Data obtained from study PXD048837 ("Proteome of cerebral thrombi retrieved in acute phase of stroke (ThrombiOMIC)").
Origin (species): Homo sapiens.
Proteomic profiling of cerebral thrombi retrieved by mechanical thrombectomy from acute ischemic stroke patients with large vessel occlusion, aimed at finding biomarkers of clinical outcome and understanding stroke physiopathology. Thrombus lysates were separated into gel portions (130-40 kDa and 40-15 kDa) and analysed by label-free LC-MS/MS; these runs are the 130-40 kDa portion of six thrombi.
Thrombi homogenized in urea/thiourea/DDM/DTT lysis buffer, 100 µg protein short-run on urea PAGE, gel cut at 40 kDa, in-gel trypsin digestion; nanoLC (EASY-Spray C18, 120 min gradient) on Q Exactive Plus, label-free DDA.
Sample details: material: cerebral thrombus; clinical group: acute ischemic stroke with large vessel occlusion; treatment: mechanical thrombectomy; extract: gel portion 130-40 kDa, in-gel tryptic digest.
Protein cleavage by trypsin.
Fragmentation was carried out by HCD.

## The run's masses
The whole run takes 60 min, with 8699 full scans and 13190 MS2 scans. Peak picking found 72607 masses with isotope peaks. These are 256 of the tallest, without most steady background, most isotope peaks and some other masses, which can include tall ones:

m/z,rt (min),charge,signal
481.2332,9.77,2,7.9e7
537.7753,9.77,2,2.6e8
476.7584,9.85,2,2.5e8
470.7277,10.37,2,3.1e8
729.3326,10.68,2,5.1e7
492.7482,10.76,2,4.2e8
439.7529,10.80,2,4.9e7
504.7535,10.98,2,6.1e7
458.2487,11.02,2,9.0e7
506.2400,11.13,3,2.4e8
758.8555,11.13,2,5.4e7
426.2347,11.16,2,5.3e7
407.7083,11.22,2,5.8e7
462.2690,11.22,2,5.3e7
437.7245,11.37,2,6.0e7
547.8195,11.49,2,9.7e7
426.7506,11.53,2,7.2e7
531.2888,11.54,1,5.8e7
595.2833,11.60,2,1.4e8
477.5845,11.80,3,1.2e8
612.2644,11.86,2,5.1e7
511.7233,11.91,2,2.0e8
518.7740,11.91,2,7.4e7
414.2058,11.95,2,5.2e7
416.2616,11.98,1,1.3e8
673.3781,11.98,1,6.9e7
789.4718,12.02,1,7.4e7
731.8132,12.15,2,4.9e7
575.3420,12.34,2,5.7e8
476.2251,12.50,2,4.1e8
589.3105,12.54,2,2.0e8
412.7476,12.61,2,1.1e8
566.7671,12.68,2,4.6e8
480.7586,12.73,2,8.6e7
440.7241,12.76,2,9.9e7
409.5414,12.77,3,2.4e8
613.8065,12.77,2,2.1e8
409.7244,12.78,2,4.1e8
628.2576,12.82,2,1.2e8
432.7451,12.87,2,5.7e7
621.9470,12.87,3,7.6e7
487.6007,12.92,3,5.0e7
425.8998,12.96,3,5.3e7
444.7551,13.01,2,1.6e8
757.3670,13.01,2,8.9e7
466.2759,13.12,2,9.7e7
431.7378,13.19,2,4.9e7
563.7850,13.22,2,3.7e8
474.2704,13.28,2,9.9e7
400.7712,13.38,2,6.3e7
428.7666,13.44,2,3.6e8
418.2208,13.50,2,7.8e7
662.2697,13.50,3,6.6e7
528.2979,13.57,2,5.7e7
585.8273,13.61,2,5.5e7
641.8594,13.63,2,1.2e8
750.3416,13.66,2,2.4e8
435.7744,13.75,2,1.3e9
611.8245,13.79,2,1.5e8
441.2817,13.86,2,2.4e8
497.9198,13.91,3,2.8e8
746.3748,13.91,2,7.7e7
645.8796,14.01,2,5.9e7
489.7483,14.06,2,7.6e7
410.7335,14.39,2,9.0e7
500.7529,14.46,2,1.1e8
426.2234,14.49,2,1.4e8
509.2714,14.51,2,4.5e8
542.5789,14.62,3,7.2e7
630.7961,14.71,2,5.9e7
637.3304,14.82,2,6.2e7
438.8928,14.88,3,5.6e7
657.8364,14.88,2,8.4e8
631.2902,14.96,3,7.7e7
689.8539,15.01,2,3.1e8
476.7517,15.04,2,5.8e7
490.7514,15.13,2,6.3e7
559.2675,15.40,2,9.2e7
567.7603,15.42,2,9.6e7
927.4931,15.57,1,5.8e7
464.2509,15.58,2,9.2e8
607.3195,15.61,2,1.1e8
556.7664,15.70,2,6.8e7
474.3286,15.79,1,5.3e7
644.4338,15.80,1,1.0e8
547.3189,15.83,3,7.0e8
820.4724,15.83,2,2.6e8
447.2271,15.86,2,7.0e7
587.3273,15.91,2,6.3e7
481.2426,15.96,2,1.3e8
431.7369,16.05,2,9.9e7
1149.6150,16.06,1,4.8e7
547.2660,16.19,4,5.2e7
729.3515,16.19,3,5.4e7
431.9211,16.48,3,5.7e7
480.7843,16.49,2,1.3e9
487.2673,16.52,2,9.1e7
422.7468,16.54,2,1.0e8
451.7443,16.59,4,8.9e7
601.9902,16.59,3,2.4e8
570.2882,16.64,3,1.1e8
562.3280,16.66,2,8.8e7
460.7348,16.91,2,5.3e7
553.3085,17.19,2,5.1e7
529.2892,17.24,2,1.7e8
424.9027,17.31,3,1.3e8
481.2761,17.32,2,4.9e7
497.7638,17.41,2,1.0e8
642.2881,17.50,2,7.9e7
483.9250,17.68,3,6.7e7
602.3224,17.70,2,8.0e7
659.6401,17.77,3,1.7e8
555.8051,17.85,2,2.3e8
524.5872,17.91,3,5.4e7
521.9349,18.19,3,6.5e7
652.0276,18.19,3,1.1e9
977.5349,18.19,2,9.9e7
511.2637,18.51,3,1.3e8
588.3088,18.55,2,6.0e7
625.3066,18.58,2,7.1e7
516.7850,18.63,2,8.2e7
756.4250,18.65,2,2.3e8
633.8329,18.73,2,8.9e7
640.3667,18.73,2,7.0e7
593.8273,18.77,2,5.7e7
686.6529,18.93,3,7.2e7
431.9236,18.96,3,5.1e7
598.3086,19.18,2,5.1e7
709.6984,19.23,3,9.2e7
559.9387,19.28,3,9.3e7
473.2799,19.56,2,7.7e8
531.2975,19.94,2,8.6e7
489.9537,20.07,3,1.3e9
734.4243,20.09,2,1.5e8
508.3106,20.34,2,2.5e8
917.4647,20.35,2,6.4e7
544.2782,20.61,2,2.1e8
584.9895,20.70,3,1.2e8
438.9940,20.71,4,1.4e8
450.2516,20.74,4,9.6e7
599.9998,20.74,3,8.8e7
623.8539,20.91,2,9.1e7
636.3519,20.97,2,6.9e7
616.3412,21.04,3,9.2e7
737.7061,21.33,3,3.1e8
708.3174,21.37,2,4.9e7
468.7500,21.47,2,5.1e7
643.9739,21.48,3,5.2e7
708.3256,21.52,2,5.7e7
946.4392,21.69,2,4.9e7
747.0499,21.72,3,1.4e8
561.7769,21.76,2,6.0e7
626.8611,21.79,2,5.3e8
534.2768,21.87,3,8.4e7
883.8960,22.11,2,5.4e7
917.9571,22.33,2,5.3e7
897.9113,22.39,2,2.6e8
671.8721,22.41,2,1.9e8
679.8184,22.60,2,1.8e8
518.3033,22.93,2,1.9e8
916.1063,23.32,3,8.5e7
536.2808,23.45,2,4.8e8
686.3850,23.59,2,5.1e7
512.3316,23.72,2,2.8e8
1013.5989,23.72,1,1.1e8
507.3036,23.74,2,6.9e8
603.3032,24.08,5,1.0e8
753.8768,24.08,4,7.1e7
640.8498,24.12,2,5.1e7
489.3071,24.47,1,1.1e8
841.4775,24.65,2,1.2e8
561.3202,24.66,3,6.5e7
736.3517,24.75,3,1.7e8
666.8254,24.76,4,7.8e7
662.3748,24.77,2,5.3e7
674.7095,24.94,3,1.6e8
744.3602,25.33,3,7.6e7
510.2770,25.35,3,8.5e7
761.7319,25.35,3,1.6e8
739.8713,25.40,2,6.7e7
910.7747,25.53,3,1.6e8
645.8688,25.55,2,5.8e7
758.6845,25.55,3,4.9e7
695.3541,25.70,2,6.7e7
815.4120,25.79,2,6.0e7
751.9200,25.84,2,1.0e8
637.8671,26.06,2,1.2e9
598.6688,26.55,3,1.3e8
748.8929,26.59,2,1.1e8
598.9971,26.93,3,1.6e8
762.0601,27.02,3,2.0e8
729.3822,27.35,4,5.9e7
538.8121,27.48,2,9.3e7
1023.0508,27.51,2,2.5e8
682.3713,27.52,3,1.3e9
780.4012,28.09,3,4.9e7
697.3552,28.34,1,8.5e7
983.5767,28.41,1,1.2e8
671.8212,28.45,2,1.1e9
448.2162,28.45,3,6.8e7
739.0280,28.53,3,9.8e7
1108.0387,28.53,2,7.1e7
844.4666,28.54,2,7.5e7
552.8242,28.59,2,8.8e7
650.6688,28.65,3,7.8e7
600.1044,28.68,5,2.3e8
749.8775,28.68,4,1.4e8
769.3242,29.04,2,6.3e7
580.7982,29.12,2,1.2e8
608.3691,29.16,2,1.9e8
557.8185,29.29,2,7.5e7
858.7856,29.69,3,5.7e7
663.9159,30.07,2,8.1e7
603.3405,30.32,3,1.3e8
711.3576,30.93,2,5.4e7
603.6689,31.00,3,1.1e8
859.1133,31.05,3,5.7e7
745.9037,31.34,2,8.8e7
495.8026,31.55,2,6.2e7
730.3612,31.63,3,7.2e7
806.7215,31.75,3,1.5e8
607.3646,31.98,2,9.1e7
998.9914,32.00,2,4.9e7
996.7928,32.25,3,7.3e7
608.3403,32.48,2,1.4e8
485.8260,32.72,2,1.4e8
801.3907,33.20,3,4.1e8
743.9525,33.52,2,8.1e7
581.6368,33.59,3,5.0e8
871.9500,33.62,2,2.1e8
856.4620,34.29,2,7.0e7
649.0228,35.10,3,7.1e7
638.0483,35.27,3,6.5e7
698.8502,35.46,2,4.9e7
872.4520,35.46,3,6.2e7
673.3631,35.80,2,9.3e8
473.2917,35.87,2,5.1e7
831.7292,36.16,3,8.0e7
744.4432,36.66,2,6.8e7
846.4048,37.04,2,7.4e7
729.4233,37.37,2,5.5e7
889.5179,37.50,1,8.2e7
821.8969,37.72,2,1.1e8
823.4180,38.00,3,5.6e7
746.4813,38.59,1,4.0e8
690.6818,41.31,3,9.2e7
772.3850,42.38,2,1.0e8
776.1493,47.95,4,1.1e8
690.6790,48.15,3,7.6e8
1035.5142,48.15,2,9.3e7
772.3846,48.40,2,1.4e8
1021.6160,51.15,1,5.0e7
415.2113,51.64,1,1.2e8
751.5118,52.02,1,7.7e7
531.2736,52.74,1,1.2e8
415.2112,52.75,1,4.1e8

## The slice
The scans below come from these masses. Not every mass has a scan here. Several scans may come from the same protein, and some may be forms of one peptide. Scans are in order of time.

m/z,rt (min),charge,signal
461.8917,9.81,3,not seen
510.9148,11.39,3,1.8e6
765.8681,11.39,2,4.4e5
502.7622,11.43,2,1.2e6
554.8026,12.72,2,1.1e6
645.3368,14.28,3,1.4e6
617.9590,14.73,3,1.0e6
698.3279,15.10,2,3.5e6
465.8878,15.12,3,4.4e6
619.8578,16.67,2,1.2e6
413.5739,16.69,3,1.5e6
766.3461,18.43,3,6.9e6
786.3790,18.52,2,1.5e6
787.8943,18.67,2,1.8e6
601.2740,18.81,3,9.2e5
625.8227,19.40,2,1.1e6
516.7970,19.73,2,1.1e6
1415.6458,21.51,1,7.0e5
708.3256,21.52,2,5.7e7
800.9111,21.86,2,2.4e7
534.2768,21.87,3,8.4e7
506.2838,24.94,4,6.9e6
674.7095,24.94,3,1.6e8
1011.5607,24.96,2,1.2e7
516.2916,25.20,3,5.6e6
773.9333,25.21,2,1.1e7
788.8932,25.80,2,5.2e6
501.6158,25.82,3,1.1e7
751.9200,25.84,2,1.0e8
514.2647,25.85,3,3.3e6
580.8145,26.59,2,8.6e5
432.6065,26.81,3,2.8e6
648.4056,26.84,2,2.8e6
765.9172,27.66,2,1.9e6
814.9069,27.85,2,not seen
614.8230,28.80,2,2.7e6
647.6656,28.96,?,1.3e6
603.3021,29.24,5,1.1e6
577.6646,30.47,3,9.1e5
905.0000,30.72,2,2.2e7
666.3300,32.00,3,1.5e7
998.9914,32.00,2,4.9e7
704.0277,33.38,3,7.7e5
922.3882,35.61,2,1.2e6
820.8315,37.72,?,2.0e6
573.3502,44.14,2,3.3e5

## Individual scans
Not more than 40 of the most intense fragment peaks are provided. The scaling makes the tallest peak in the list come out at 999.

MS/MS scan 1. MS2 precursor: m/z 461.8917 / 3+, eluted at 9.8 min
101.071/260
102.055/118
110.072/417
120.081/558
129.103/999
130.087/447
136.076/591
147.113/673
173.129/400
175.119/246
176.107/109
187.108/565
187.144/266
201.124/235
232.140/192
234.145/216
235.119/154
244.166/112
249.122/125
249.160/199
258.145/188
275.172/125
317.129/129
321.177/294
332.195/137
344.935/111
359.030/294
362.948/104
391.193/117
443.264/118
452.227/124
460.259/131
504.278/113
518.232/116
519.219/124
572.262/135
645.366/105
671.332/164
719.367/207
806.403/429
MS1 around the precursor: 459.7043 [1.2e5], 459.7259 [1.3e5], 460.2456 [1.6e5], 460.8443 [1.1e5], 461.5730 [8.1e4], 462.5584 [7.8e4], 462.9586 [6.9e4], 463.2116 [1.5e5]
Matched peaks: 175.12: y1 +R, 232.14: y2 +G, 518.23: y5 +NGD, 452.23: b5, 110.07: H immonium
Shortlist:
  GHSVAVTDVNGDGR [low]

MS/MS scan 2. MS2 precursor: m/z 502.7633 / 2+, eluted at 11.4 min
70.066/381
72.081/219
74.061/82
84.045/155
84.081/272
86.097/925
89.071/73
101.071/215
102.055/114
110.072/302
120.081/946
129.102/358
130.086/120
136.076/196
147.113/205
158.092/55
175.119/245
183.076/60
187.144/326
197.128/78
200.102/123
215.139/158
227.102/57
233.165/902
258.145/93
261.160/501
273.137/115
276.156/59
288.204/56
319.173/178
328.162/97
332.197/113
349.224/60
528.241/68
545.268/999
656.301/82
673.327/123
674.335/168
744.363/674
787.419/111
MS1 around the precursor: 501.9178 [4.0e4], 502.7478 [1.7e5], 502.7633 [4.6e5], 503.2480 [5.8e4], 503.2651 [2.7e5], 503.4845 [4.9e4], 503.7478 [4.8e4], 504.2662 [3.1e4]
Matched peaks: 175.12: y1 +R, 319.17: y3 +SG, 545.27: y5 +PE, 273.14: y5++, 673.33: y6 +Q, 744.36: y7 +A, 261.16: b2 +FL, 332.20: b3 +A, 158.09: y1-NH3, 528.24: y5-NH3, 656.30: y6-NH3, 328.16: y6-H2O++, 233.17: a2, 200.10: internal AQ, 227.10: internal PE, 70.07: P immonium, 84.05: E-H2O immonium, 86.10: L/I immonium, 101.07: Q immonium, 102.06: E immonium, 120.08: F immonium
Shortlist:
  FLAQPESGR [high]

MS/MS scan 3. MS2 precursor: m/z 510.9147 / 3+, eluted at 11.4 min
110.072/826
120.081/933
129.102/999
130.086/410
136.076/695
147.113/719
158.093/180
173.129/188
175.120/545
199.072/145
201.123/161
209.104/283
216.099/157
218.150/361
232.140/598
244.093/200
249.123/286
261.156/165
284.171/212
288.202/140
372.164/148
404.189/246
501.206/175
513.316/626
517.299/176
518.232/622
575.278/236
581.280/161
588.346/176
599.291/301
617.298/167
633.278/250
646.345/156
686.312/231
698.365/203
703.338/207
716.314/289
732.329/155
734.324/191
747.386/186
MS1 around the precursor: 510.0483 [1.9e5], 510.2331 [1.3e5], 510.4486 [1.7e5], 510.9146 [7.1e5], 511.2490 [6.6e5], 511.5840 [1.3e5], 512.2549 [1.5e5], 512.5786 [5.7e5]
Matched peaks: 175.12: y1 +R, 232.14: y2 +G, 404.19: y4 +GD, 518.23: y5 +N, 617.30: y6 +V, 732.33: y7 +D, 599.29: b6, 698.37: b7 +V, 158.09: y1-NH3, 501.21: y5-NH3, 581.28: b6-H2O, 110.07: H immonium, 120.08: F immonium
Shortlist:
  FGHSVAVTDVNGDGR [high]

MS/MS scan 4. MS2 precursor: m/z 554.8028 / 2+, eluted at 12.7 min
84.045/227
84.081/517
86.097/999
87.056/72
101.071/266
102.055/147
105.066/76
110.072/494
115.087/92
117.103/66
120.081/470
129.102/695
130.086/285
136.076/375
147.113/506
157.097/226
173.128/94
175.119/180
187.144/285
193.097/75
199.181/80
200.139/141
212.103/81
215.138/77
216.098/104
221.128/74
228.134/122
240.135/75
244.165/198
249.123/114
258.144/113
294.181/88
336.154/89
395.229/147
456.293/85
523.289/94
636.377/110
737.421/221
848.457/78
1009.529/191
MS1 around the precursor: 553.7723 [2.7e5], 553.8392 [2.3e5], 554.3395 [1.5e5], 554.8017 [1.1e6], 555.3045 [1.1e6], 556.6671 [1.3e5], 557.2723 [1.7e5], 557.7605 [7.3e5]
Matched peaks: 147.11: y1 +K, 294.18: y2 +F, 395.23: y3 +T, 523.29: y4 +Q, 636.38: y5 +L, 737.42: y6 +T, 1009.53: y9 +GSQ, 157.10: b2 +VG, 130.09: y1-NH3, 848.46: y7-NH3, 129.10: a2, 187.14: internal TL-CO, 215.14: internal TL, 216.10: internal SQ, 221.13: internal TF-CO, 249.12: internal TF, 84.05: Q-NH3 immonium, 84.08: K-NH3 immonium, 86.10: L/I immonium, 101.07: Q immonium, 120.08: F immonium
Shortlist:
  VGSQTLQTFK [high]

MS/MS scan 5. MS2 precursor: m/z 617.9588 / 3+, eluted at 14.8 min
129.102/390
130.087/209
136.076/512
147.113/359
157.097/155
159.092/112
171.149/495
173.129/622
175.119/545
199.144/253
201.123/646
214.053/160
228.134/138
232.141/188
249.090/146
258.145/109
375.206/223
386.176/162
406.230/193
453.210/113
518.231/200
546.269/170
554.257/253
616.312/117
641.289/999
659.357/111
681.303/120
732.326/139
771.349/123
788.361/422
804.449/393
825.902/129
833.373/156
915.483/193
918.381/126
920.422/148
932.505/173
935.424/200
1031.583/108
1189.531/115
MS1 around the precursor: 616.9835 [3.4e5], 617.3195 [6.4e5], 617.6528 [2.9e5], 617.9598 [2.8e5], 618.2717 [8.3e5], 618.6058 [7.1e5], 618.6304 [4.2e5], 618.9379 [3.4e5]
Compared with scan 3, the neutral mass is about 321.13 Da heavier. Recurring here: scan 3's y1, y2, y5 and y7. Moved by the same mass: scan 3's b6 to 920.42 (b9 here).
Matched peaks: 175.12: y1 +R, 232.14: y2 +G, 518.23: y5 +NGD, 732.33: y7 +DV, 833.37: y8 +T, 920.42: b9, 386.18: y4-H2O, 258.15: internal SVA, 136.08: Y immonium
Shortlist:
  ASYFGHSVAVTDVNGDGR [fairly high]

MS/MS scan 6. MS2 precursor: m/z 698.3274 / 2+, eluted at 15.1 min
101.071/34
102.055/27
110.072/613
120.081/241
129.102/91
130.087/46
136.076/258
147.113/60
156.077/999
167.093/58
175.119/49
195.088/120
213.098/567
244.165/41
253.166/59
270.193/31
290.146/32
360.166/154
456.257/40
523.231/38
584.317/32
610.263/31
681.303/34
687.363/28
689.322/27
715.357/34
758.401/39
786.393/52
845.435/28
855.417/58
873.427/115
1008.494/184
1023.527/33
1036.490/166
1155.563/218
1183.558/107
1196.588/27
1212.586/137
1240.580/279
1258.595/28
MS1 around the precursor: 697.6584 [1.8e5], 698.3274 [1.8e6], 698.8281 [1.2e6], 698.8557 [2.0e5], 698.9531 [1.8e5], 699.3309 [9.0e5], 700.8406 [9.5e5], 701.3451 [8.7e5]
Matched peaks: 156.08: y1 +H, 213.10: y2 +G, 360.17: y3 +F, 523.23: y4 +Y, 610.26: y5 +S, 681.30: y6 +A, 270.19: b2 +LR, 456.26: b4 +GE, 584.32: b5 +Q, 715.36: b6 +M, 786.39: b7 +A, 873.43: b8 +S, 1036.49: b9 +Y, 1183.56: b10 +F, 1240.58: b11 +G, 195.09: y2-H2O, 253.17: b2-NH3, 855.42: b8-H2O, 687.36: a6, 758.40: a7, 845.44: a8, 1008.49: a9, 1155.56: a10, 1212.59: a11, 689.32: parent-H2O++, 101.07: Q immonium, 102.06: E immonium, 110.07: H immonium, 120.08: F immonium, 136.08: Y immonium
Shortlist:
  LRGEQMASYFGH [high]

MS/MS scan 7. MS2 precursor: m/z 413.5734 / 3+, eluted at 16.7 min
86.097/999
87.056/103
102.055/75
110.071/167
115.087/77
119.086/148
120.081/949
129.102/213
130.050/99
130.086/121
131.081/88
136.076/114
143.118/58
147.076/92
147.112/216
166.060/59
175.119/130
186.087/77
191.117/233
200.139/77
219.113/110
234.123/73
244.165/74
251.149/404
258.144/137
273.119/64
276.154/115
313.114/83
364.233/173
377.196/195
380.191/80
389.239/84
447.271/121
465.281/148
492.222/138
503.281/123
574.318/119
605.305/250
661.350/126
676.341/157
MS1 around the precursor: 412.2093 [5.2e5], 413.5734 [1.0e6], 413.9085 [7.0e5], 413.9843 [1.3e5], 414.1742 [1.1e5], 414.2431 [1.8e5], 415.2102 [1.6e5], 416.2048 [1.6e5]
Matched peaks: 147.11: y1 +K, 276.15: y2 +E, 389.24: y3 +L, 503.28: y4 +N, 574.32: y5 +A, 661.35: y6 +S, 251.15: b2 +LH, 364.23: b3 +L, 465.28: b4 +T, 129.10: y1-H2O, 130.09: y1-NH3, 258.14: y2-H2O, 447.27: b4-H2O, 186.09: internal AN, 273.12: internal SAN, 86.10: L/I immonium, 87.06: N immonium, 102.06: E immonium, 110.07: H immonium
Shortlist:
  LHLTLSANLEK [high]
Apparently also in the isolation window: FALDMAR, charge 2, m/z 412.21; its peaks: 175.12: y1, 219.11: b2, 377.20: y3, 492.22: y4, 605.31: y5, 676.34: y6

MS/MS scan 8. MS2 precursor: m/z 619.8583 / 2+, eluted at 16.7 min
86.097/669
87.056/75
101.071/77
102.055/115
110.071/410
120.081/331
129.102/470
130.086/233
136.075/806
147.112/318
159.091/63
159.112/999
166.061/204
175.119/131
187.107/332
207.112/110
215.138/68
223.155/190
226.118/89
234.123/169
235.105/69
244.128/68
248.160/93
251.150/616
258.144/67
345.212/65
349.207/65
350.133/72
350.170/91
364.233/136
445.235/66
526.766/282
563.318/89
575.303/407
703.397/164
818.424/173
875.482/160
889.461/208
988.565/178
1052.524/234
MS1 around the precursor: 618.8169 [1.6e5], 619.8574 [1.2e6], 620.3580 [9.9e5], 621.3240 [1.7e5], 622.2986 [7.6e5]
The same neutral mass as scan 7, at another charge and at about the same time. Recurring here: scan 7's b2, b3 and y1.
Matched peaks: 147.11: y1 +K, 875.48: y8, 988.57: y9 +L, 563.32: y10++ +H, 251.15: b2 +LH, 364.23: b3 +L, 129.10: y1-H2O, 130.09: y1-NH3, 258.14: y2-H2O, 223.16: a2, 86.10: L/I immonium, 87.06: N immonium, 102.06: E immonium, 110.07: H immonium
Shortlist:
  LHLTLSANLEK [fairly high]

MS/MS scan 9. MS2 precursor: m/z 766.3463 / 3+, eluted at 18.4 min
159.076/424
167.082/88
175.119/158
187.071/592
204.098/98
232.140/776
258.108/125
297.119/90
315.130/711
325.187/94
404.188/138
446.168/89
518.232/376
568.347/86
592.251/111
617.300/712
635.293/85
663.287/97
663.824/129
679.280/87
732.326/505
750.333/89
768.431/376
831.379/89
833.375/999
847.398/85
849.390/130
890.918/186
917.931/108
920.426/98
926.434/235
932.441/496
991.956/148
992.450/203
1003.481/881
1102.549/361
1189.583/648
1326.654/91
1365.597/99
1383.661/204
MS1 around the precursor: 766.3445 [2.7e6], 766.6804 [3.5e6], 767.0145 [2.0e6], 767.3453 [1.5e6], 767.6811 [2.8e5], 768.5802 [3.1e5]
Relative to scan 5, the neutral mass is about 445.16 Da heavier. Recurring here: scan 5's y1, y2, y5, y7 and y8. Shifted by that mass: scan 5's b9 to 1365.60 (b13 here).
Matched peaks: 175.12: y1 +R, 232.14: y2 +G, 404.19: y4 +GD, 518.23: y5 +N, 617.30: y6 +V, 732.33: y7 +D, 833.38: y8 +T, 932.44: y9 +V, 1003.48: y10 +A, 1102.55: y11 +V, 1189.58: y12 +S, 663.82: y13++ +H, 1383.66: y14 +G, 847.40: y16++ +YF, 890.92: y17++ +S, 926.43: y18++ +A, 991.96: y19++ +M, 187.07: b2 +GE, 315.13: b3 +Q, 446.17: b4 +M, 1365.60: b13, 297.12: b3-H2O, 159.08: a2, 258.11: internal EQ, 992.45: y19++ M+1
Shortlist:
  GEQMASYFGHSVAVTDVNGDGR [high]

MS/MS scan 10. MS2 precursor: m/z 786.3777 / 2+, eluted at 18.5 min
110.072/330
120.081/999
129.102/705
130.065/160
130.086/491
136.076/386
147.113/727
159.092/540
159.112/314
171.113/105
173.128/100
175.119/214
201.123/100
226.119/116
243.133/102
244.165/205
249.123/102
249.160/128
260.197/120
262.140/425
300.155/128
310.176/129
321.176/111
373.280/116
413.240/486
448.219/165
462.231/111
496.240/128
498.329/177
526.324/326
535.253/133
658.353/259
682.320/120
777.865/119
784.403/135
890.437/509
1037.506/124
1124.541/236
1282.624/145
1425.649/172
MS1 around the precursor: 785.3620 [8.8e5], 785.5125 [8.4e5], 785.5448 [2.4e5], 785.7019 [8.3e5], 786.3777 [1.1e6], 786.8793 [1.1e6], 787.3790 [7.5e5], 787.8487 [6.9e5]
Matched peaks: 147.11: y1 +K, 262.14: y2 +D, 448.22: y3 +W, 535.25: y4 +S, 682.32: y5 +F, 890.44: b7, 1037.51: b8 +F, 1124.54: b9 +S, 1425.65: b11 +WD, 129.10: y1-H2O, 130.09: y1-NH3, 777.87: parent-NH3++, 120.08: F immonium, 136.08: Y immonium, 159.09: W immonium
Shortlist:
  RIYVENDFSWDK [fairly high]

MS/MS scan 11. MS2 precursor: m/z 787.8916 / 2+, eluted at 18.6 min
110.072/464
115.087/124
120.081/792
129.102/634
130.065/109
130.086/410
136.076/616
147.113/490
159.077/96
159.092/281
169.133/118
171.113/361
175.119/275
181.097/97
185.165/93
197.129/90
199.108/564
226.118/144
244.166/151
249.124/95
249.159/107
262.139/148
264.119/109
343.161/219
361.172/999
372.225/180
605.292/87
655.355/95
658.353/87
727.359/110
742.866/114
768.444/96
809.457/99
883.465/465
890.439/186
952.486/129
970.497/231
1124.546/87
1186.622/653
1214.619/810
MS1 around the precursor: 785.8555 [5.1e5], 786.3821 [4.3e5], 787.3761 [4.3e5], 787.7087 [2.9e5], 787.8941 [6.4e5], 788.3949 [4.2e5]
Matched peaks: 264.12: y3 +TGS, 361.17: y4 +P, 605.29: y6 +PF, 655.36: b6, 768.44: b7 +L, 883.47: b8 +D, 970.50: b9 +S, 1214.62: b11 +PF, 343.16: y4-H2O, 952.49: b9-H2O, 1186.62: a11, 120.08: F immonium
Shortlist:
  SRPSQVLDSPFPTGS [fairly high]

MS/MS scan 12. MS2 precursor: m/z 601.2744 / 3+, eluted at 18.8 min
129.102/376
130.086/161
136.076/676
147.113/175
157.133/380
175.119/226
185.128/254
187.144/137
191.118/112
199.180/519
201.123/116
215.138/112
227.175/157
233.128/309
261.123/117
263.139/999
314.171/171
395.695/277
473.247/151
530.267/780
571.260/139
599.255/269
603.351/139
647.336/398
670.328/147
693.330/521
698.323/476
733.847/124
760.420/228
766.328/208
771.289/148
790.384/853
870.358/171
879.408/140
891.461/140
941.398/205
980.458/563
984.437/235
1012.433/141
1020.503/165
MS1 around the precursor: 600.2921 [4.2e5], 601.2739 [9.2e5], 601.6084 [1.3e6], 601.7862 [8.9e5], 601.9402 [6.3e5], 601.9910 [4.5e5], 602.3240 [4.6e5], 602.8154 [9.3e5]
Matched peaks: 175.12: y1 +R, 473.25: y5, 530.27: y6 +G, 693.33: y7 +Y, 790.38: y8 +P, 395.70: y8++, 733.85: y15++, 771.29: b7, 870.36: b8 +V, 941.40: b9 +A, 1012.43: b10 +A, 984.44: a10, 136.08: Y immonium
Shortlist:
  DGYNDIAVAAPYGGPSGR + a sodium ion in place of a proton (+21.982 Da) (site open) [fairly high]

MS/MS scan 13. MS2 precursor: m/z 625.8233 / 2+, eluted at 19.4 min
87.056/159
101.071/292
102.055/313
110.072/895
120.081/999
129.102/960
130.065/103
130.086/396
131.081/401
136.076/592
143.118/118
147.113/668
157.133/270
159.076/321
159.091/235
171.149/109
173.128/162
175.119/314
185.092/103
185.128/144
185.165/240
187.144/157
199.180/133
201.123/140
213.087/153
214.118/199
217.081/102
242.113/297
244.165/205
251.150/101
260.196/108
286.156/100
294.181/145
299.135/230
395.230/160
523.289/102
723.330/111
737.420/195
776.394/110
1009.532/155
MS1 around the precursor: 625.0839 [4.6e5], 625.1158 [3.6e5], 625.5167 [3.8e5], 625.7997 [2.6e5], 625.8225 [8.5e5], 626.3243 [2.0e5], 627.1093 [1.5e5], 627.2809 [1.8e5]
Compared with scan 4, the neutral mass is about 142.04 Da heavier. Shared peaks include scan 4's y1, y2, y3, y4, y6 and y9. Moved by the same mass: scan 4's b2 to 299.14 (b3 here).
Matched peaks: 147.11: y1 +K, 294.18: y2 +F, 395.23: y3 +T, 523.29: y4 +Q, 737.42: y6 +TL, 1009.53: y9 +GSQ, 242.11: b2 +[Formyl]-NV, 299.14: b3 +G, 129.10: y1-H2O, 130.09: y1-NH3, 214.12: a2, 87.06: N immonium, 101.07: Q immonium, 120.08: F immonium
Shortlist:
  [Formyl]-NVGSQTLQTFK [fairly high]

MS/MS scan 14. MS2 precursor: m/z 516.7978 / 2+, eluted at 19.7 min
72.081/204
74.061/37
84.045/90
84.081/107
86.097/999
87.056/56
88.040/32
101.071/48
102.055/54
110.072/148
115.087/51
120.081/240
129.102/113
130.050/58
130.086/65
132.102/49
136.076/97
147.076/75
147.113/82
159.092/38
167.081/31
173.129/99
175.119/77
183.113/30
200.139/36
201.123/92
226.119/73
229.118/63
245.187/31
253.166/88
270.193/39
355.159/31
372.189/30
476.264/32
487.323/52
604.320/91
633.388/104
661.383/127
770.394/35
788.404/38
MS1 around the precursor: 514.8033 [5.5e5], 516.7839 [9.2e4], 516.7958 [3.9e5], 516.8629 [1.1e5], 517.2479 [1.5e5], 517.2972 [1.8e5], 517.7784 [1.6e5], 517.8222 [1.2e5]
Matched peaks: 132.10: y1 +L, 245.19: y2 +L, 476.26: b5, 604.32: b7 +GA, 788.40: b9 +PS, 770.39: b9-H2O, 226.12: internal GAP, 86.10: L/I immonium, 110.07: H immonium
Shortlist:
  GPHALGAPSLL [low]

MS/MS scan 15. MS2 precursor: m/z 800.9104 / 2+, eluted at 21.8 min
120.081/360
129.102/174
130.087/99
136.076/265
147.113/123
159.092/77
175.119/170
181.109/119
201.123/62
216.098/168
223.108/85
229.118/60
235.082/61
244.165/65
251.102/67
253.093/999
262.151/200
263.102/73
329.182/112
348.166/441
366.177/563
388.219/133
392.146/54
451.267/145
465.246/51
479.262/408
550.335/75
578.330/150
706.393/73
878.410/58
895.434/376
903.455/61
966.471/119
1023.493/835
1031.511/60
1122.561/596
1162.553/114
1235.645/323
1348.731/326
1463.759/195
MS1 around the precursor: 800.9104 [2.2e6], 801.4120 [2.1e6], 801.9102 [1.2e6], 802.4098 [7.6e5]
Matched peaks: 175.12: y1 +R, 262.15: y2 +S, 895.43: y7, 966.47: y8 +A, 1023.49: y9 +G, 1122.56: y10 +V, 1235.65: y11 +L, 1348.73: y12 +L, 1463.76: y13 +D, 253.09: b2 +HD, 366.18: b3 +L, 479.26: b4 +L, 578.33: b5 +V, 706.39: b7 +GA, 878.41: y7-NH3, 235.08: b2-H2O, 348.17: b3-H2O, 451.27: a4, 550.34: a5, 201.12: internal DL-CO, 229.12: internal DL, 136.08: Y immonium
Shortlist:
  HDLLVGAPLYMESR [high]

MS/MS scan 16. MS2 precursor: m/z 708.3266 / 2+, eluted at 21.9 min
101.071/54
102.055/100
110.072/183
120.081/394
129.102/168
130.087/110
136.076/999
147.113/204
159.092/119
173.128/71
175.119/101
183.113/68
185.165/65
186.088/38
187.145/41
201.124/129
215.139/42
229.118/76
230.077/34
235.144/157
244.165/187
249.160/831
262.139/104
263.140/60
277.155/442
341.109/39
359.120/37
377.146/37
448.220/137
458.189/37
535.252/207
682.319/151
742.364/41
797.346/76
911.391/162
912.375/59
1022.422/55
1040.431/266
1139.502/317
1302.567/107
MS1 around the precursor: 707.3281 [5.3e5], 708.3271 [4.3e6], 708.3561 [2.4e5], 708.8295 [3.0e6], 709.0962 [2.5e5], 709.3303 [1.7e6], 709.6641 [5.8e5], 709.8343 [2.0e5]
Against scan 10, the neutral mass is about 156.10 Da lighter. Recurring here: that scan's y1, y2, y3, y4 and y5.
Matched peaks: 147.11: y1 +K, 262.14: y2 +D, 448.22: y3 +W, 535.25: y4 +S, 682.32: y5 +F, 797.35: y6 +D, 911.39: y7 +N, 1040.43: y8 +E, 1139.50: y9 +V, 1302.57: y10 +Y, 277.16: b2 +IY, 129.10: y1-H2O, 130.09: y1-NH3, 1022.42: y8-H2O, 249.16: a2, 201.12: internal VE-CO, 229.12: internal VE, 230.08: internal ND, 235.14: internal YV-CO, 263.14: internal YV, 341.11: internal END-H2O, 359.12: internal END, 377.15: internal NDF, 458.19: internal VEND, 102.06: E immonium, 120.08: F immonium, 136.08: Y immonium, 159.09: W immonium
Shortlist:
  IYVENDFSWDK [high]

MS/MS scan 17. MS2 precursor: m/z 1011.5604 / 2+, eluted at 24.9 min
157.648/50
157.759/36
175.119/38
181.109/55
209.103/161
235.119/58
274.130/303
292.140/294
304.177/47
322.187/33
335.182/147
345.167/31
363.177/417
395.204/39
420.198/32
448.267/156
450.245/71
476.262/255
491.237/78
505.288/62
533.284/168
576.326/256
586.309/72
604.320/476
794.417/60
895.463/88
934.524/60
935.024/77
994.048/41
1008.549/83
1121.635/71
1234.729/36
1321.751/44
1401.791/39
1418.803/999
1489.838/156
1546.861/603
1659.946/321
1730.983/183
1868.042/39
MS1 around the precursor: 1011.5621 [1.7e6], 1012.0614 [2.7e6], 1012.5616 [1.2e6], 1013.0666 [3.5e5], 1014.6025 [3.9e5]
Matched peaks: 175.12: y1 +R, 395.20: y3 +YG, 794.42: y7, 895.46: y8 +T, 1008.55: y9 +L, 1121.64: y10 +L, 1321.75: y12 +SL, 1418.80: y13 +P, 1489.84: y14 +A, 1546.86: y15 +G, 1659.95: y16 +L, 1730.98: y17 +A, 1868.04: y18 +H, 934.52: y18++, 292.14: b3 +GPH, 363.18: b4 +A, 476.26: b5 +L, 533.28: b6 +G, 604.32: b7 +A, 274.13: b3-H2O, 345.17: b4-H2O, 586.31: b7-H2O, 335.18: a4, 448.27: a5, 505.29: a6, 576.33: a7, 181.11: internal HA-CO, 209.10: internal HA, 235.12: internal PH, 322.19: internal HAL, 935.02: y18++ M+1
Shortlist:
  GPHALGAPSLLLTGTQLYGR [high]

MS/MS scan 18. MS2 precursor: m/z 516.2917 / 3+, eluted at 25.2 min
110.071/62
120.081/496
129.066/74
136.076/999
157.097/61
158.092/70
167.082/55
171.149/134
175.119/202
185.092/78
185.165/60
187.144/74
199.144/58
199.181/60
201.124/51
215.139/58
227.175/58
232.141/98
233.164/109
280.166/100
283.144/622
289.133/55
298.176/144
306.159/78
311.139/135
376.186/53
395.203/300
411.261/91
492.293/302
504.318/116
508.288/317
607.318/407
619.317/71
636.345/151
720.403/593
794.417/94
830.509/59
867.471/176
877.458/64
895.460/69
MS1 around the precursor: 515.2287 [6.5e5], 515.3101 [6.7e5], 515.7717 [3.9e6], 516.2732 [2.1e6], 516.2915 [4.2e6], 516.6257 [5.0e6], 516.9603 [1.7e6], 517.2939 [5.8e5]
Relative to scan 17, the neutral mass is about 475.25 Da lighter. Recurring here: that scan's y1, y3, y7 and y8. Shifted by that mass: scan 17's b7 to 129.07 (b2 here).
Matched peaks: 175.12: y1 +R, 232.14: y2 +G, 395.20: y3 +Y, 508.29: y4 +L, 636.35: y5 +Q, 794.42: y7 +GT, 895.46: y8 +T, 129.07: b2 +GA, 158.09: y1-NH3, 619.32: y5-NH3, 877.46: y8-H2O, 280.17: internal PSL-H2O, 298.18: internal PSL, 411.26: internal PSLL, 136.08: Y immonium
Shortlist:
  GAPSLLLTGTQLYGR [high]

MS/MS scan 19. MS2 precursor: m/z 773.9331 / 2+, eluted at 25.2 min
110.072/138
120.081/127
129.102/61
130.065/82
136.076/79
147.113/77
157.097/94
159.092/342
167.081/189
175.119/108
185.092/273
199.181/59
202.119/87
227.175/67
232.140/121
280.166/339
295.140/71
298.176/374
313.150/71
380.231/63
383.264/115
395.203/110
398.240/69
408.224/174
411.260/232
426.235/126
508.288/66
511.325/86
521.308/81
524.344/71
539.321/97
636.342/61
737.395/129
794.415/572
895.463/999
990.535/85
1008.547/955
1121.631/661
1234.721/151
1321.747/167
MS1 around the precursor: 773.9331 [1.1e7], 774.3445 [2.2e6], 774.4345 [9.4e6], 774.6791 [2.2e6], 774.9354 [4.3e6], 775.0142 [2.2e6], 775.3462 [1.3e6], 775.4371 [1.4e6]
The same neutral mass as scan 18, in a different charge state and at about the same time. Shared peaks include scan 18's y1, y2, y3, y4, y5, y7 and y8.
Matched peaks: 175.12: y1 +R, 232.14: y2 +G, 395.20: y3 +Y, 508.29: y4 +L, 636.34: y5 +Q, 737.40: y6 +T, 794.42: y7 +G, 895.46: y8 +T, 1008.55: y9 +L, 1121.63: y10 +L, 1234.72: y11 +L, 1321.75: y12 +S, 313.15: b4, 426.24: b5 +L, 539.32: b6 +L, 990.54: y9-H2O, 295.14: b4-H2O, 408.22: b5-H2O, 521.31: b6-H2O, 398.24: a5, 511.33: a6, 157.10: internal PS-CO, 167.08: internal PS-H2O, 185.09: internal PS, 199.18: internal LL-CO, 227.18: internal LL, 280.17: internal PSL-H2O, 298.18: internal PSL, 411.26: internal PSLL, 524.34: internal PSLLL, 136.08: Y immonium
Shortlist:
  GAPSLLLTGTQLYGR [high]

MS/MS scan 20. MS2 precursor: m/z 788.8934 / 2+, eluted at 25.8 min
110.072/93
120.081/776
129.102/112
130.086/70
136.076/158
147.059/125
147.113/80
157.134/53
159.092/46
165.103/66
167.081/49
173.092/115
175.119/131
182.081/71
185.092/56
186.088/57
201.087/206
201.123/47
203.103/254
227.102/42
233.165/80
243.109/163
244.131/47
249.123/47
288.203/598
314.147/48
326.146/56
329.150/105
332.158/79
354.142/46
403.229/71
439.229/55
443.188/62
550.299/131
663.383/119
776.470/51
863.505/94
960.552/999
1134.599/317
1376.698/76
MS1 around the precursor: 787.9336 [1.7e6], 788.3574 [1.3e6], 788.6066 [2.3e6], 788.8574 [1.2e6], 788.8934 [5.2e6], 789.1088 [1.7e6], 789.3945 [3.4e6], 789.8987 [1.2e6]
Matched peaks: 175.12: y1 +R, 288.20: y2 +L, 403.23: y3 +D, 550.30: y4 +F, 663.38: y5 +L, 776.47: y6 +L, 863.51: y7 +S, 960.55: y8 +P, 1134.60: y9 +C[Propionamide], 1376.70: y12 +GGQ, 201.09: b2 +AE, 443.19: b5 +GGQ, 173.09: a2, 167.08: internal PS-H2O, 185.09: internal PS, 186.09: internal GQ, 201.12: internal SL, 243.11: internal GGQ, 120.08: F immonium
Shortlist:
  AEGGQC[Propionamide]PSLLFDLR [high]

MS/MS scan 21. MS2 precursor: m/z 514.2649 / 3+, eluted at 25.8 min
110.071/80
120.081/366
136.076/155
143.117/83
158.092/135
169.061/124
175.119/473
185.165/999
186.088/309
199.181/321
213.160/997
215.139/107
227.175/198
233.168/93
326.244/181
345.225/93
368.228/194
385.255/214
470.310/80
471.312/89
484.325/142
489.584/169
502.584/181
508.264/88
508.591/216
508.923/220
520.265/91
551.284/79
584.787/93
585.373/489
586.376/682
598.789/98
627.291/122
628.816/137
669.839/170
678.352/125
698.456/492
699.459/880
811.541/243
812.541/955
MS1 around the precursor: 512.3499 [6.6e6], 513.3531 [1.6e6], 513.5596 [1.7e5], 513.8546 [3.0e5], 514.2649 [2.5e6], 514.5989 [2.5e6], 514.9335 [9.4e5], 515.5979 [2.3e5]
Matched peaks: 175.12: y1 +R, 345.23: y3 +GL, 628.82: y11++, 678.35: y12++ +V, 186.09: b2 +GQ, 669.84: y12-NH3++, 169.06: b2-NH3, 158.09: a2, 508.26: parent-H2O+++, 508.59: parent-NH3+++, 120.08: F immonium, 508.92: parent-NH3+++ M+1
Shortlist:
  GQVLVFLGQSEGLR with a calcium ion in place of two protons (+37.947 Da) (unlocalised) [very low]

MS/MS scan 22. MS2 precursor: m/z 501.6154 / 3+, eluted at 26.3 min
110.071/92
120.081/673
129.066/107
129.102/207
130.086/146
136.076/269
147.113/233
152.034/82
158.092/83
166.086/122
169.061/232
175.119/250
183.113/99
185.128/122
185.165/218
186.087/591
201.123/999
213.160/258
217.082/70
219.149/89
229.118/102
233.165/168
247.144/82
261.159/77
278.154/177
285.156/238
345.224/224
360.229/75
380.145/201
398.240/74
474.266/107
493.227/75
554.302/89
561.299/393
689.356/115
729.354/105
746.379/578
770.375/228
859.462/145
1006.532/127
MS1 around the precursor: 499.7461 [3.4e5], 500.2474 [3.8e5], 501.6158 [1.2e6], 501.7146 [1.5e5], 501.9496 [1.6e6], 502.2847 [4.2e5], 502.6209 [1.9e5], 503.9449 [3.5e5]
Matched peaks: 175.12: y1 +R, 345.22: y3 +GL, 474.27: y4 +E, 561.30: y5 +S, 689.36: y6 +Q, 746.38: y7 +G, 859.46: y8 +L, 1006.53: y9 +F, 186.09: b2 +GQ, 285.16: b3 +V, 398.24: b4 +L, 729.35: y7-NH3, 169.06: b2-NH3, 158.09: a2, 185.17: internal VL-CO, 213.16: internal VL, 217.08: internal SE, 219.15: internal VF-CO, 233.17: internal FL-CO, 247.14: internal VF, 261.16: internal FL, 360.23: internal LVF, 120.08: F immonium
Shortlist:
  GQVLVFLGQSEGLR [high]

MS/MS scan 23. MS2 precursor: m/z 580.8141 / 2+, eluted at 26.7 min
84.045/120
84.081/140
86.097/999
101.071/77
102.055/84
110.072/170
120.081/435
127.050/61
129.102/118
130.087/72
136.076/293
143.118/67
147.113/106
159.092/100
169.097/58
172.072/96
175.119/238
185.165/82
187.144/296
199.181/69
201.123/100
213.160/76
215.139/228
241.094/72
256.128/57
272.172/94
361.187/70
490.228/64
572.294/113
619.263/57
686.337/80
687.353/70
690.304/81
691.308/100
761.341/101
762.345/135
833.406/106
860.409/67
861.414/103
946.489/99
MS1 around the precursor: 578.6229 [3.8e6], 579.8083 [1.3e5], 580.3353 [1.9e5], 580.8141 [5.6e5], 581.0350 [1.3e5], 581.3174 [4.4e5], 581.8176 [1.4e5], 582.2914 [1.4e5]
Matched peaks: 175.12: y1 +R, 572.29: y4 +PWN, 686.34: y5 +N, 833.41: y6 +F, 946.49: y7 +L, 215.14: b2 +TL, 187.14: a2, 86.10: L/I immonium, 120.08: F immonium, 159.09: W immonium
Shortlist:
  TLLFNPWNR [high]

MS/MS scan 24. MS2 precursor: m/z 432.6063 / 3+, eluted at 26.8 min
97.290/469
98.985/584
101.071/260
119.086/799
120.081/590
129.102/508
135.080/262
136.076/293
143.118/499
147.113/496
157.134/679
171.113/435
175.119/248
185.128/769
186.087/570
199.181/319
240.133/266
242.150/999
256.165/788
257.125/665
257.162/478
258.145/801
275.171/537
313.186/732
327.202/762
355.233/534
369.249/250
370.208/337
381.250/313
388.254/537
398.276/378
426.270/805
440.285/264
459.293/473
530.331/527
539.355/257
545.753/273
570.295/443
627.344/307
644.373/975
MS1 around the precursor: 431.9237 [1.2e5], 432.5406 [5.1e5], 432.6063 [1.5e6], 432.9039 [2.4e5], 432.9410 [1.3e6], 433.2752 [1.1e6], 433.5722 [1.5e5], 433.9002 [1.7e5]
Matched peaks: 147.11: y1 +K, 275.17: y2 +Q, 388.25: y3 +I, 459.29: y4 +A, 530.33: y5 +A, 644.37: y6 +N, 185.13: b2 +LA, 256.17: b3 +A, 355.23: b4 +V, 426.27: b5 +A, 539.36: b6 +L, 129.10: y1-H2O, 257.16: y2-H2O, 258.15: y2-NH3, 627.34: y6-NH3, 157.13: a2, 398.28: a5, 143.12: internal AV-CO, 171.11: internal AV, 186.09: internal NA, 242.15: internal IQ, 257.13: internal NAA, 313.19: internal AIQ, 370.21: internal INAA, 101.07: Q immonium
Shortlist:
  LAAVALINAAIQK [high]

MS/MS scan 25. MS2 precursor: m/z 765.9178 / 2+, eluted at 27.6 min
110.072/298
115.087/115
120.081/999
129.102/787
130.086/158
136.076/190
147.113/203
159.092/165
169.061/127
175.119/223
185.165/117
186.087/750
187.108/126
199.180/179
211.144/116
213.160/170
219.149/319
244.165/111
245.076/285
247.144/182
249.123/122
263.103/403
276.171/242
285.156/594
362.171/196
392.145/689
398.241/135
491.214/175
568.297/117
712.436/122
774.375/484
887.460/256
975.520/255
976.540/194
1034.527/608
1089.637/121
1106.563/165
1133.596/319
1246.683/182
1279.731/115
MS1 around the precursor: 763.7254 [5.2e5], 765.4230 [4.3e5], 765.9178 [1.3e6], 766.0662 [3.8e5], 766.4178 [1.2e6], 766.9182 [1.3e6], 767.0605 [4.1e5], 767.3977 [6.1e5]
Against scan 22, this peptide measures about 28.00 Da heavier. The peaks in common include scan 22's b2, b3, b4 and y1. Moved by the same mass: scan 22's y7 to 774.38, y8 to 887.46, y9 to 1034.53.
Matched peaks: 175.12: y1 +R, 774.38: y7, 887.46: y8 +L, 1034.53: y9 +F, 1133.60: y10 +V, 1246.68: y11 +L, 186.09: b2 +GQ, 285.16: b3 +V, 398.24: b4 +L, 169.06: b2-NH3, 185.17: internal VL-CO, 213.16: internal VL, 219.15: internal VF-CO, 245.08: internal S[Formyl]E, 247.14: internal VF, 120.08: F immonium
Shortlist:
  GQVLVFLGQS[Formyl]EGLR [medium]

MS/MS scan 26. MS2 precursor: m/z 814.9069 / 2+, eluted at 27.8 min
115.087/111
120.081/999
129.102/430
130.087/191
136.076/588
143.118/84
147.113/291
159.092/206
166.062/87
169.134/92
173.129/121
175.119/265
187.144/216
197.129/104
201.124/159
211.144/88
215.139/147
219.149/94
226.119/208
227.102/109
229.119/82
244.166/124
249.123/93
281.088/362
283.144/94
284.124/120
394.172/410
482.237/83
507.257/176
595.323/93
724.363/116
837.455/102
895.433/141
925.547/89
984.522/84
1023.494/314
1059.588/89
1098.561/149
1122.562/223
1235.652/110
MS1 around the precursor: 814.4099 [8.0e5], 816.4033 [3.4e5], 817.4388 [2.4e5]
Relative to scan 15, this peptide measures about 27.99 Da heavier. The peaks in common include that scan's y1, y7, y9, y10 and y11. Moved by the same mass: that scan's b2 to 281.09, b3 to 394.17, b4 to 507.26.
Matched peaks: 175.12: y1 +R, 895.43: y7, 1023.49: y9 +GA, 1122.56: y10 +V, 1235.65: y11 +L, 166.06: b1 +[Formyl]-H, 281.09: b2 +D, 394.17: b3 +L, 507.26: b4 +L, 226.12: internal GAP, 136.08: Y immonium
Shortlist:
  [Formyl]-HDLLVGAPLYMESR [fairly high]

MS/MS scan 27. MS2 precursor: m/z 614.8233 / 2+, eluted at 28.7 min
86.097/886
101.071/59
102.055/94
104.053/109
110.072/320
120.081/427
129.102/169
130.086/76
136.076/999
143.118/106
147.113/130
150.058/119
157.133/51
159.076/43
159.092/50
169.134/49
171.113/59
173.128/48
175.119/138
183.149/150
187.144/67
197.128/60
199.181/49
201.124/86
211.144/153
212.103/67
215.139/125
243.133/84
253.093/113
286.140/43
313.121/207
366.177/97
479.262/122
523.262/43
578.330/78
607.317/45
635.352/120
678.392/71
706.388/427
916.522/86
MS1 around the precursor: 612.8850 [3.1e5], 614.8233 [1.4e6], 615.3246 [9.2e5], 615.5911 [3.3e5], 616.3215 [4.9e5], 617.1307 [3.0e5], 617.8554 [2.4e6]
Against scan 15, this peptide measures about 372.17 Da lighter. The peaks in common include that scan's b2, b3, b4, b5 and b7. Moved by the same mass: that scan's y7 to 523.26 (y4 here).
Matched peaks: 150.06: y1 +M, 313.12: y2 +Y, 523.26: y4 +PL, 253.09: b2 +HD, 366.18: b3 +L, 479.26: b4 +L, 578.33: b5 +V, 635.35: b6 +G, 706.39: b7 +A, 916.52: b9 +PL, 678.39: a7, 183.15: internal PL-CO, 211.14: internal PL, 86.10: L/I immonium, 104.05: M immonium, 110.07: H immonium, 136.08: Y immonium
Shortlist:
  HDLLVGAPLYM [high]

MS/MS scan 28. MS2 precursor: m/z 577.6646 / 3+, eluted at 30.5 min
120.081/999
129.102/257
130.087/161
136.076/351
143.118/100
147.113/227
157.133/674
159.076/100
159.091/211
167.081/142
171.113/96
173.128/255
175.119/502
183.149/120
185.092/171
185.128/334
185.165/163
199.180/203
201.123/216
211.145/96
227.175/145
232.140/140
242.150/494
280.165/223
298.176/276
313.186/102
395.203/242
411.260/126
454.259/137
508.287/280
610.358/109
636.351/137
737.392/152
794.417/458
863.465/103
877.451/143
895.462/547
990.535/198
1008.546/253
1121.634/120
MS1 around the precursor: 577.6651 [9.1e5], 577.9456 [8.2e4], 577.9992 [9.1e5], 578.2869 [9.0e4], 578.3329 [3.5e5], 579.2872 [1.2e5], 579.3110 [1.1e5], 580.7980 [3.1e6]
Compared with scan 18, this peptide measures about 184.12 Da heavier. The peaks in common include scan 18's y1, y2, y3, y4, y5, y7 and y8. Shifted by that mass: that scan's b2 to 313.19 (b4 here).
Matched peaks: 175.12: y1 +R, 232.14: y2 +G, 395.20: y3 +Y, 508.29: y4 +L, 636.35: y5 +Q, 737.39: y6 +T, 794.42: y7 +G, 895.46: y8 +T, 1008.55: y9 +L, 1121.63: y10 +L, 185.13: b2 +AL, 242.15: b3 +G, 313.19: b4 +A, 610.36: b7 +PSL, 877.45: y8-H2O, 990.54: y9-H2O, 157.13: a2, 143.12: internal LG-CO, 159.08: internal TG, 167.08: internal PS-H2O, 171.11: internal LG, 173.13: internal SL-CO, 185.09: internal PS, 199.18: internal LL-CO, 201.12: internal SL, 227.18: internal LL, 280.17: internal PSL-H2O, 298.18: internal PSL, 411.26: internal PSLL, 136.08: Y immonium
Shortlist:
  ALGAPSLLLTGTQLYGR [high]

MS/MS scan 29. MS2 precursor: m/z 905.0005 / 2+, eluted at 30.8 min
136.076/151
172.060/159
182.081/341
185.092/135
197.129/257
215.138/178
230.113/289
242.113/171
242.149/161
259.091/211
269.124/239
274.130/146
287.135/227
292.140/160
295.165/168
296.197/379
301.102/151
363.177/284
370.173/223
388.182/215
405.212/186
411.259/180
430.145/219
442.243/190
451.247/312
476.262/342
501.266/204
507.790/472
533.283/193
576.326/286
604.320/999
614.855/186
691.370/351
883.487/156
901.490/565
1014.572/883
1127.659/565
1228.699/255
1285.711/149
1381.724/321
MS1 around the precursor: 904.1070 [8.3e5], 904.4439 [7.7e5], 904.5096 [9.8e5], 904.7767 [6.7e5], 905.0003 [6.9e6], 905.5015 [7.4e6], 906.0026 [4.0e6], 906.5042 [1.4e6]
Relative to scan 17, the neutral mass is about 213.12 Da lighter. The peaks in common include scan 17's b3, b4, b5, b6 and b7. Shifted by that mass: that scan's y3 to 182.08 (y1 here).
Matched peaks: 182.08: y1 +Y, 295.17: y2 +L, 292.14: b3 +GPH, 363.18: b4 +A, 476.26: b5 +L, 533.28: b6 +G, 604.32: b7 +A, 901.49: b10 +PSL, 451.25: b10++, 1014.57: b11 +L, 507.79: b11++, 1127.66: b12 +L, 1228.70: b13 +T, 614.86: b13++, 405.21: y3-H2O, 274.13: b3-H2O, 442.24: b10-H2O++, 576.33: a7, 185.09: internal PS, 197.13: internal LT-H2O, 215.14: internal LT, 230.11: internal TQ, 242.15: internal QL, 269.12: internal GTQ-H2O, 287.14: internal GTQ, 388.18: internal TGTQ, 411.26: internal PSLL, 136.08: Y immonium
Shortlist:
  GPHALGAPSLLLTGTQLY [high]

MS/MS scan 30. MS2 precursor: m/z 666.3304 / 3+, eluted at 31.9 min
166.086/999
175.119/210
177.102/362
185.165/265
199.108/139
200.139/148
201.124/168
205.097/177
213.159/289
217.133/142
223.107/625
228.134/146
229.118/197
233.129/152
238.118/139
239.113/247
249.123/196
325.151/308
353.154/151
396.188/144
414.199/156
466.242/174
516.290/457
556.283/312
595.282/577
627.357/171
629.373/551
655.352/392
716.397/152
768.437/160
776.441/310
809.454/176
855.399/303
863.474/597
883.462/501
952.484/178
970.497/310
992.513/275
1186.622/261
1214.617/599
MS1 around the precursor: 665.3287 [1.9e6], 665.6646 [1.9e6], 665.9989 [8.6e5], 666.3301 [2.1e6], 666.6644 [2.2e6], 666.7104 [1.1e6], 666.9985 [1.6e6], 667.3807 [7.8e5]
Against scan 11, this peptide measures about 422.20 Da heavier. Recurring here: that scan's b6, b7, b8, b9 and b11.
Matched peaks: 166.09: y1 +F, 223.11: y2 +G, 556.28: b5, 655.35: b6 +V, 768.44: b7 +L, 883.46: b8 +D, 970.50: b9 +S, 1214.62: b11 +PF, 205.10: y2-H2O, 952.48: b9-H2O, 627.36: a6, 1186.62: a11, 414.20: internal PTGSA
Shortlist:
  SRPSQVLDSPFPTGSAFGF [fairly high]

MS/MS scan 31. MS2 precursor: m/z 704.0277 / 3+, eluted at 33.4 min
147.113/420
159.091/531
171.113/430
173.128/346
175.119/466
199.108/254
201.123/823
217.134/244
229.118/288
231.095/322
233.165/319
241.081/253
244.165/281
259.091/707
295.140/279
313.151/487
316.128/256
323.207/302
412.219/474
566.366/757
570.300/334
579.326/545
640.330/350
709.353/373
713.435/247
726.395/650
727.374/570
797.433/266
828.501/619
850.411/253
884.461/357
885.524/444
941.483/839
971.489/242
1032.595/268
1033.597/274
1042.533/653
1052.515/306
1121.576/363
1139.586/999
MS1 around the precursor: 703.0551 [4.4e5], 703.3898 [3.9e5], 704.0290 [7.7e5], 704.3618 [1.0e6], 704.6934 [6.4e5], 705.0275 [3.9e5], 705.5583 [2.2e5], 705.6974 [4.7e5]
Matched peaks: 175.12: y1 +R, 579.33: y5, 726.40: y6 +F, 797.43: y7 +A, 884.46: y8 +S, 941.48: y9 +G, 1042.53: y10 +T, 1139.59: y11 +P, 570.30: y11++, 313.15: b3 +PSQ, 412.22: b4 +V, 640.33: b6 +LD, 971.49: b9 +SPF, 1121.58: y11-H2O, 295.14: b3-H2O, 709.35: b7-H2O, 171.11: internal PT-CO, 173.13: internal SL-CO, 199.11: internal PT, 201.12: internal SL, 229.12: internal LD
Shortlist:
  PSQVLDSPFPTGSAFGFSLR [high]

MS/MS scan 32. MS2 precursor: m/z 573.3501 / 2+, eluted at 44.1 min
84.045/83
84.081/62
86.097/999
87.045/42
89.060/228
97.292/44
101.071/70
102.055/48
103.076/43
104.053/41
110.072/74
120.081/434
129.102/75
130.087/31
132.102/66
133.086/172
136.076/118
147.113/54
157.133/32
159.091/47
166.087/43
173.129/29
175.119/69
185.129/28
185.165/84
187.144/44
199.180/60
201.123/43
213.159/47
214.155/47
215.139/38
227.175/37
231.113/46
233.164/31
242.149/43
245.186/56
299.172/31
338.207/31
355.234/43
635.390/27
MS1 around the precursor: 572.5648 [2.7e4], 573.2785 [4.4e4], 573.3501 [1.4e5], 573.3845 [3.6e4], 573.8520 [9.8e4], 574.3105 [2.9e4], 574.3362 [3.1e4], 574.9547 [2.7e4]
Matched peaks: 132.10: y1 +L, 245.19: y2 +L, 242.15: b2 +QL, 355.23: b3 +L, 227.18: y2-H2O, 338.21: b3-NH3, 635.39: b6-H2O, 101.07: a1, 214.16: a2, 187.14: internal TL-CO, 215.14: internal TL, 299.17: internal LGQ, 84.05: Q-NH3 immonium, 86.10: L/I immonium, 120.08: F immonium
Shortlist:
  QLLLGQFTLL [very low]

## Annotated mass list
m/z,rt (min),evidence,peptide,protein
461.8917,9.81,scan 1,GHSVAVTDVNGDGR (uncertain),"ITGA2B, if the peptide is right"
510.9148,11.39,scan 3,FGHSVAVTDVNGDGR,ITGA2B
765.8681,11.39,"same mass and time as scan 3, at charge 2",FGHSVAVTDVNGDGR,ITGA2B
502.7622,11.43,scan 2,FLAQPESGR,ITGA2B
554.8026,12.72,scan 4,VGSQTLQTFK,ITGA2B
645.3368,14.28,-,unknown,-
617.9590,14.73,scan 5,ASYFGHSVAVTDVNGDGR,ITGA2B
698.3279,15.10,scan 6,LRGEQMASYFGH,ITGA2B
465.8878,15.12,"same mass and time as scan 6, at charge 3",LRGEQMASYFGH,ITGA2B
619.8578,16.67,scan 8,LHLTLSANLEK,EPB42
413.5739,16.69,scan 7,LHLTLSANLEK,EPB42
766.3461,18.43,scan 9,GEQMASYFGHSVAVTDVNGDGR,ITGA2B
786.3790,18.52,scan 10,RIYVENDFSWDK,ITGA2B
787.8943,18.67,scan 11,SRPSQVLDSPFPTGS,ITGA2B
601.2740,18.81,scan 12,"DGYNDIAVAAPYGGPSGR, carrying a sodium ion in place of a proton (+21.982 Da) at an undetermined site",ITGA2B
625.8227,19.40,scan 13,[Formyl]-NVGSQTLQTFK,ITGA2B
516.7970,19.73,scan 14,GPHALGAPSLL (uncertain),"ITGA2B, if the peptide is right"
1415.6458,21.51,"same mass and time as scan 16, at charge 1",IYVENDFSWDK,ITGA2B
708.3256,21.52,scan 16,IYVENDFSWDK,ITGA2B
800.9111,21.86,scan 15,HDLLVGAPLYMESR,ITGA2B
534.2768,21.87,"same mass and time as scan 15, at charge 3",HDLLVGAPLYMESR,ITGA2B
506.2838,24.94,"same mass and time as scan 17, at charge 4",GPHALGAPSLLLTGTQLYGR,ITGA2B
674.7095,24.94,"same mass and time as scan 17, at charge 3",GPHALGAPSLLLTGTQLYGR,ITGA2B
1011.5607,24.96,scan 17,GPHALGAPSLLLTGTQLYGR,ITGA2B
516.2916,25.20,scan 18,GAPSLLLTGTQLYGR,ITGA2B
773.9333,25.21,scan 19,GAPSLLLTGTQLYGR,ITGA2B
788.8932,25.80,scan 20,AEGGQC[Propionamide]PSLLFDLR,ITGA2B
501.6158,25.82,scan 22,GQVLVFLGQSEGLR,ITGA2B
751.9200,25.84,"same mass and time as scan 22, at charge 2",GQVLVFLGQSEGLR,ITGA2B
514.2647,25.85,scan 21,GQVLVFLGQSEGLR + a calcium ion in place of two protons (+37.947 Da) (site open) (only a guess),"ITGA2B, if the peptide is right"
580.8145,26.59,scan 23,TLLFNPWNR,EPB42
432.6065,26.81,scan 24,LAAVALINAAIQK,IQGAP1
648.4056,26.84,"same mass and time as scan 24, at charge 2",LAAVALINAAIQK,IQGAP1
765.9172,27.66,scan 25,GQVLVFLGQS[Formyl]EGLR (uncertain),"ITGA2B, if the peptide is right"
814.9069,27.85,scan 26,[Formyl]-HDLLVGAPLYMESR,ITGA2B
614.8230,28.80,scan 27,HDLLVGAPLYM,ITGA2B
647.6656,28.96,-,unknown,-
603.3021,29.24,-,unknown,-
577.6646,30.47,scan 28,ALGAPSLLLTGTQLYGR,ITGA2B
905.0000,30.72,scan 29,GPHALGAPSLLLTGTQLY,ITGA2B
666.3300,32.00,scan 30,SRPSQVLDSPFPTGSAFGF,ITGA2B
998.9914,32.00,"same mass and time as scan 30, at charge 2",SRPSQVLDSPFPTGSAFGF,ITGA2B
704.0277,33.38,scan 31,PSQVLDSPFPTGSAFGFSLR,ITGA2B
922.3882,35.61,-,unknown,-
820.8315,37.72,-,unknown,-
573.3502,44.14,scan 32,QLLLGQFTLL (only a guess),"EPB42, if the peptide is right"

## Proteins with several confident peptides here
- Scans 2, 3, 4, 5, 6, 9, 10, 11, 12, 13, 15, 16, 17, 18, 19, 20, 22, 26, 27, 28, 29, 30 and 31: 21 peptides of Integrin alpha-IIb (ITGA2B, P08514). These scans cover residues 91-104, 109-119, 162-170, 184-195, 311-348, 367-386 and 400-453 of its 1039 residues. Scans 1, 14, 21 and 25 may belong here too.
- Scans 7, 8 and 23: 2 peptides of Protein 4.2 (EPB42, P16452). These scans cover residues 135-143 and 531-541 of its 691 residues. Scan 32 may belong here too.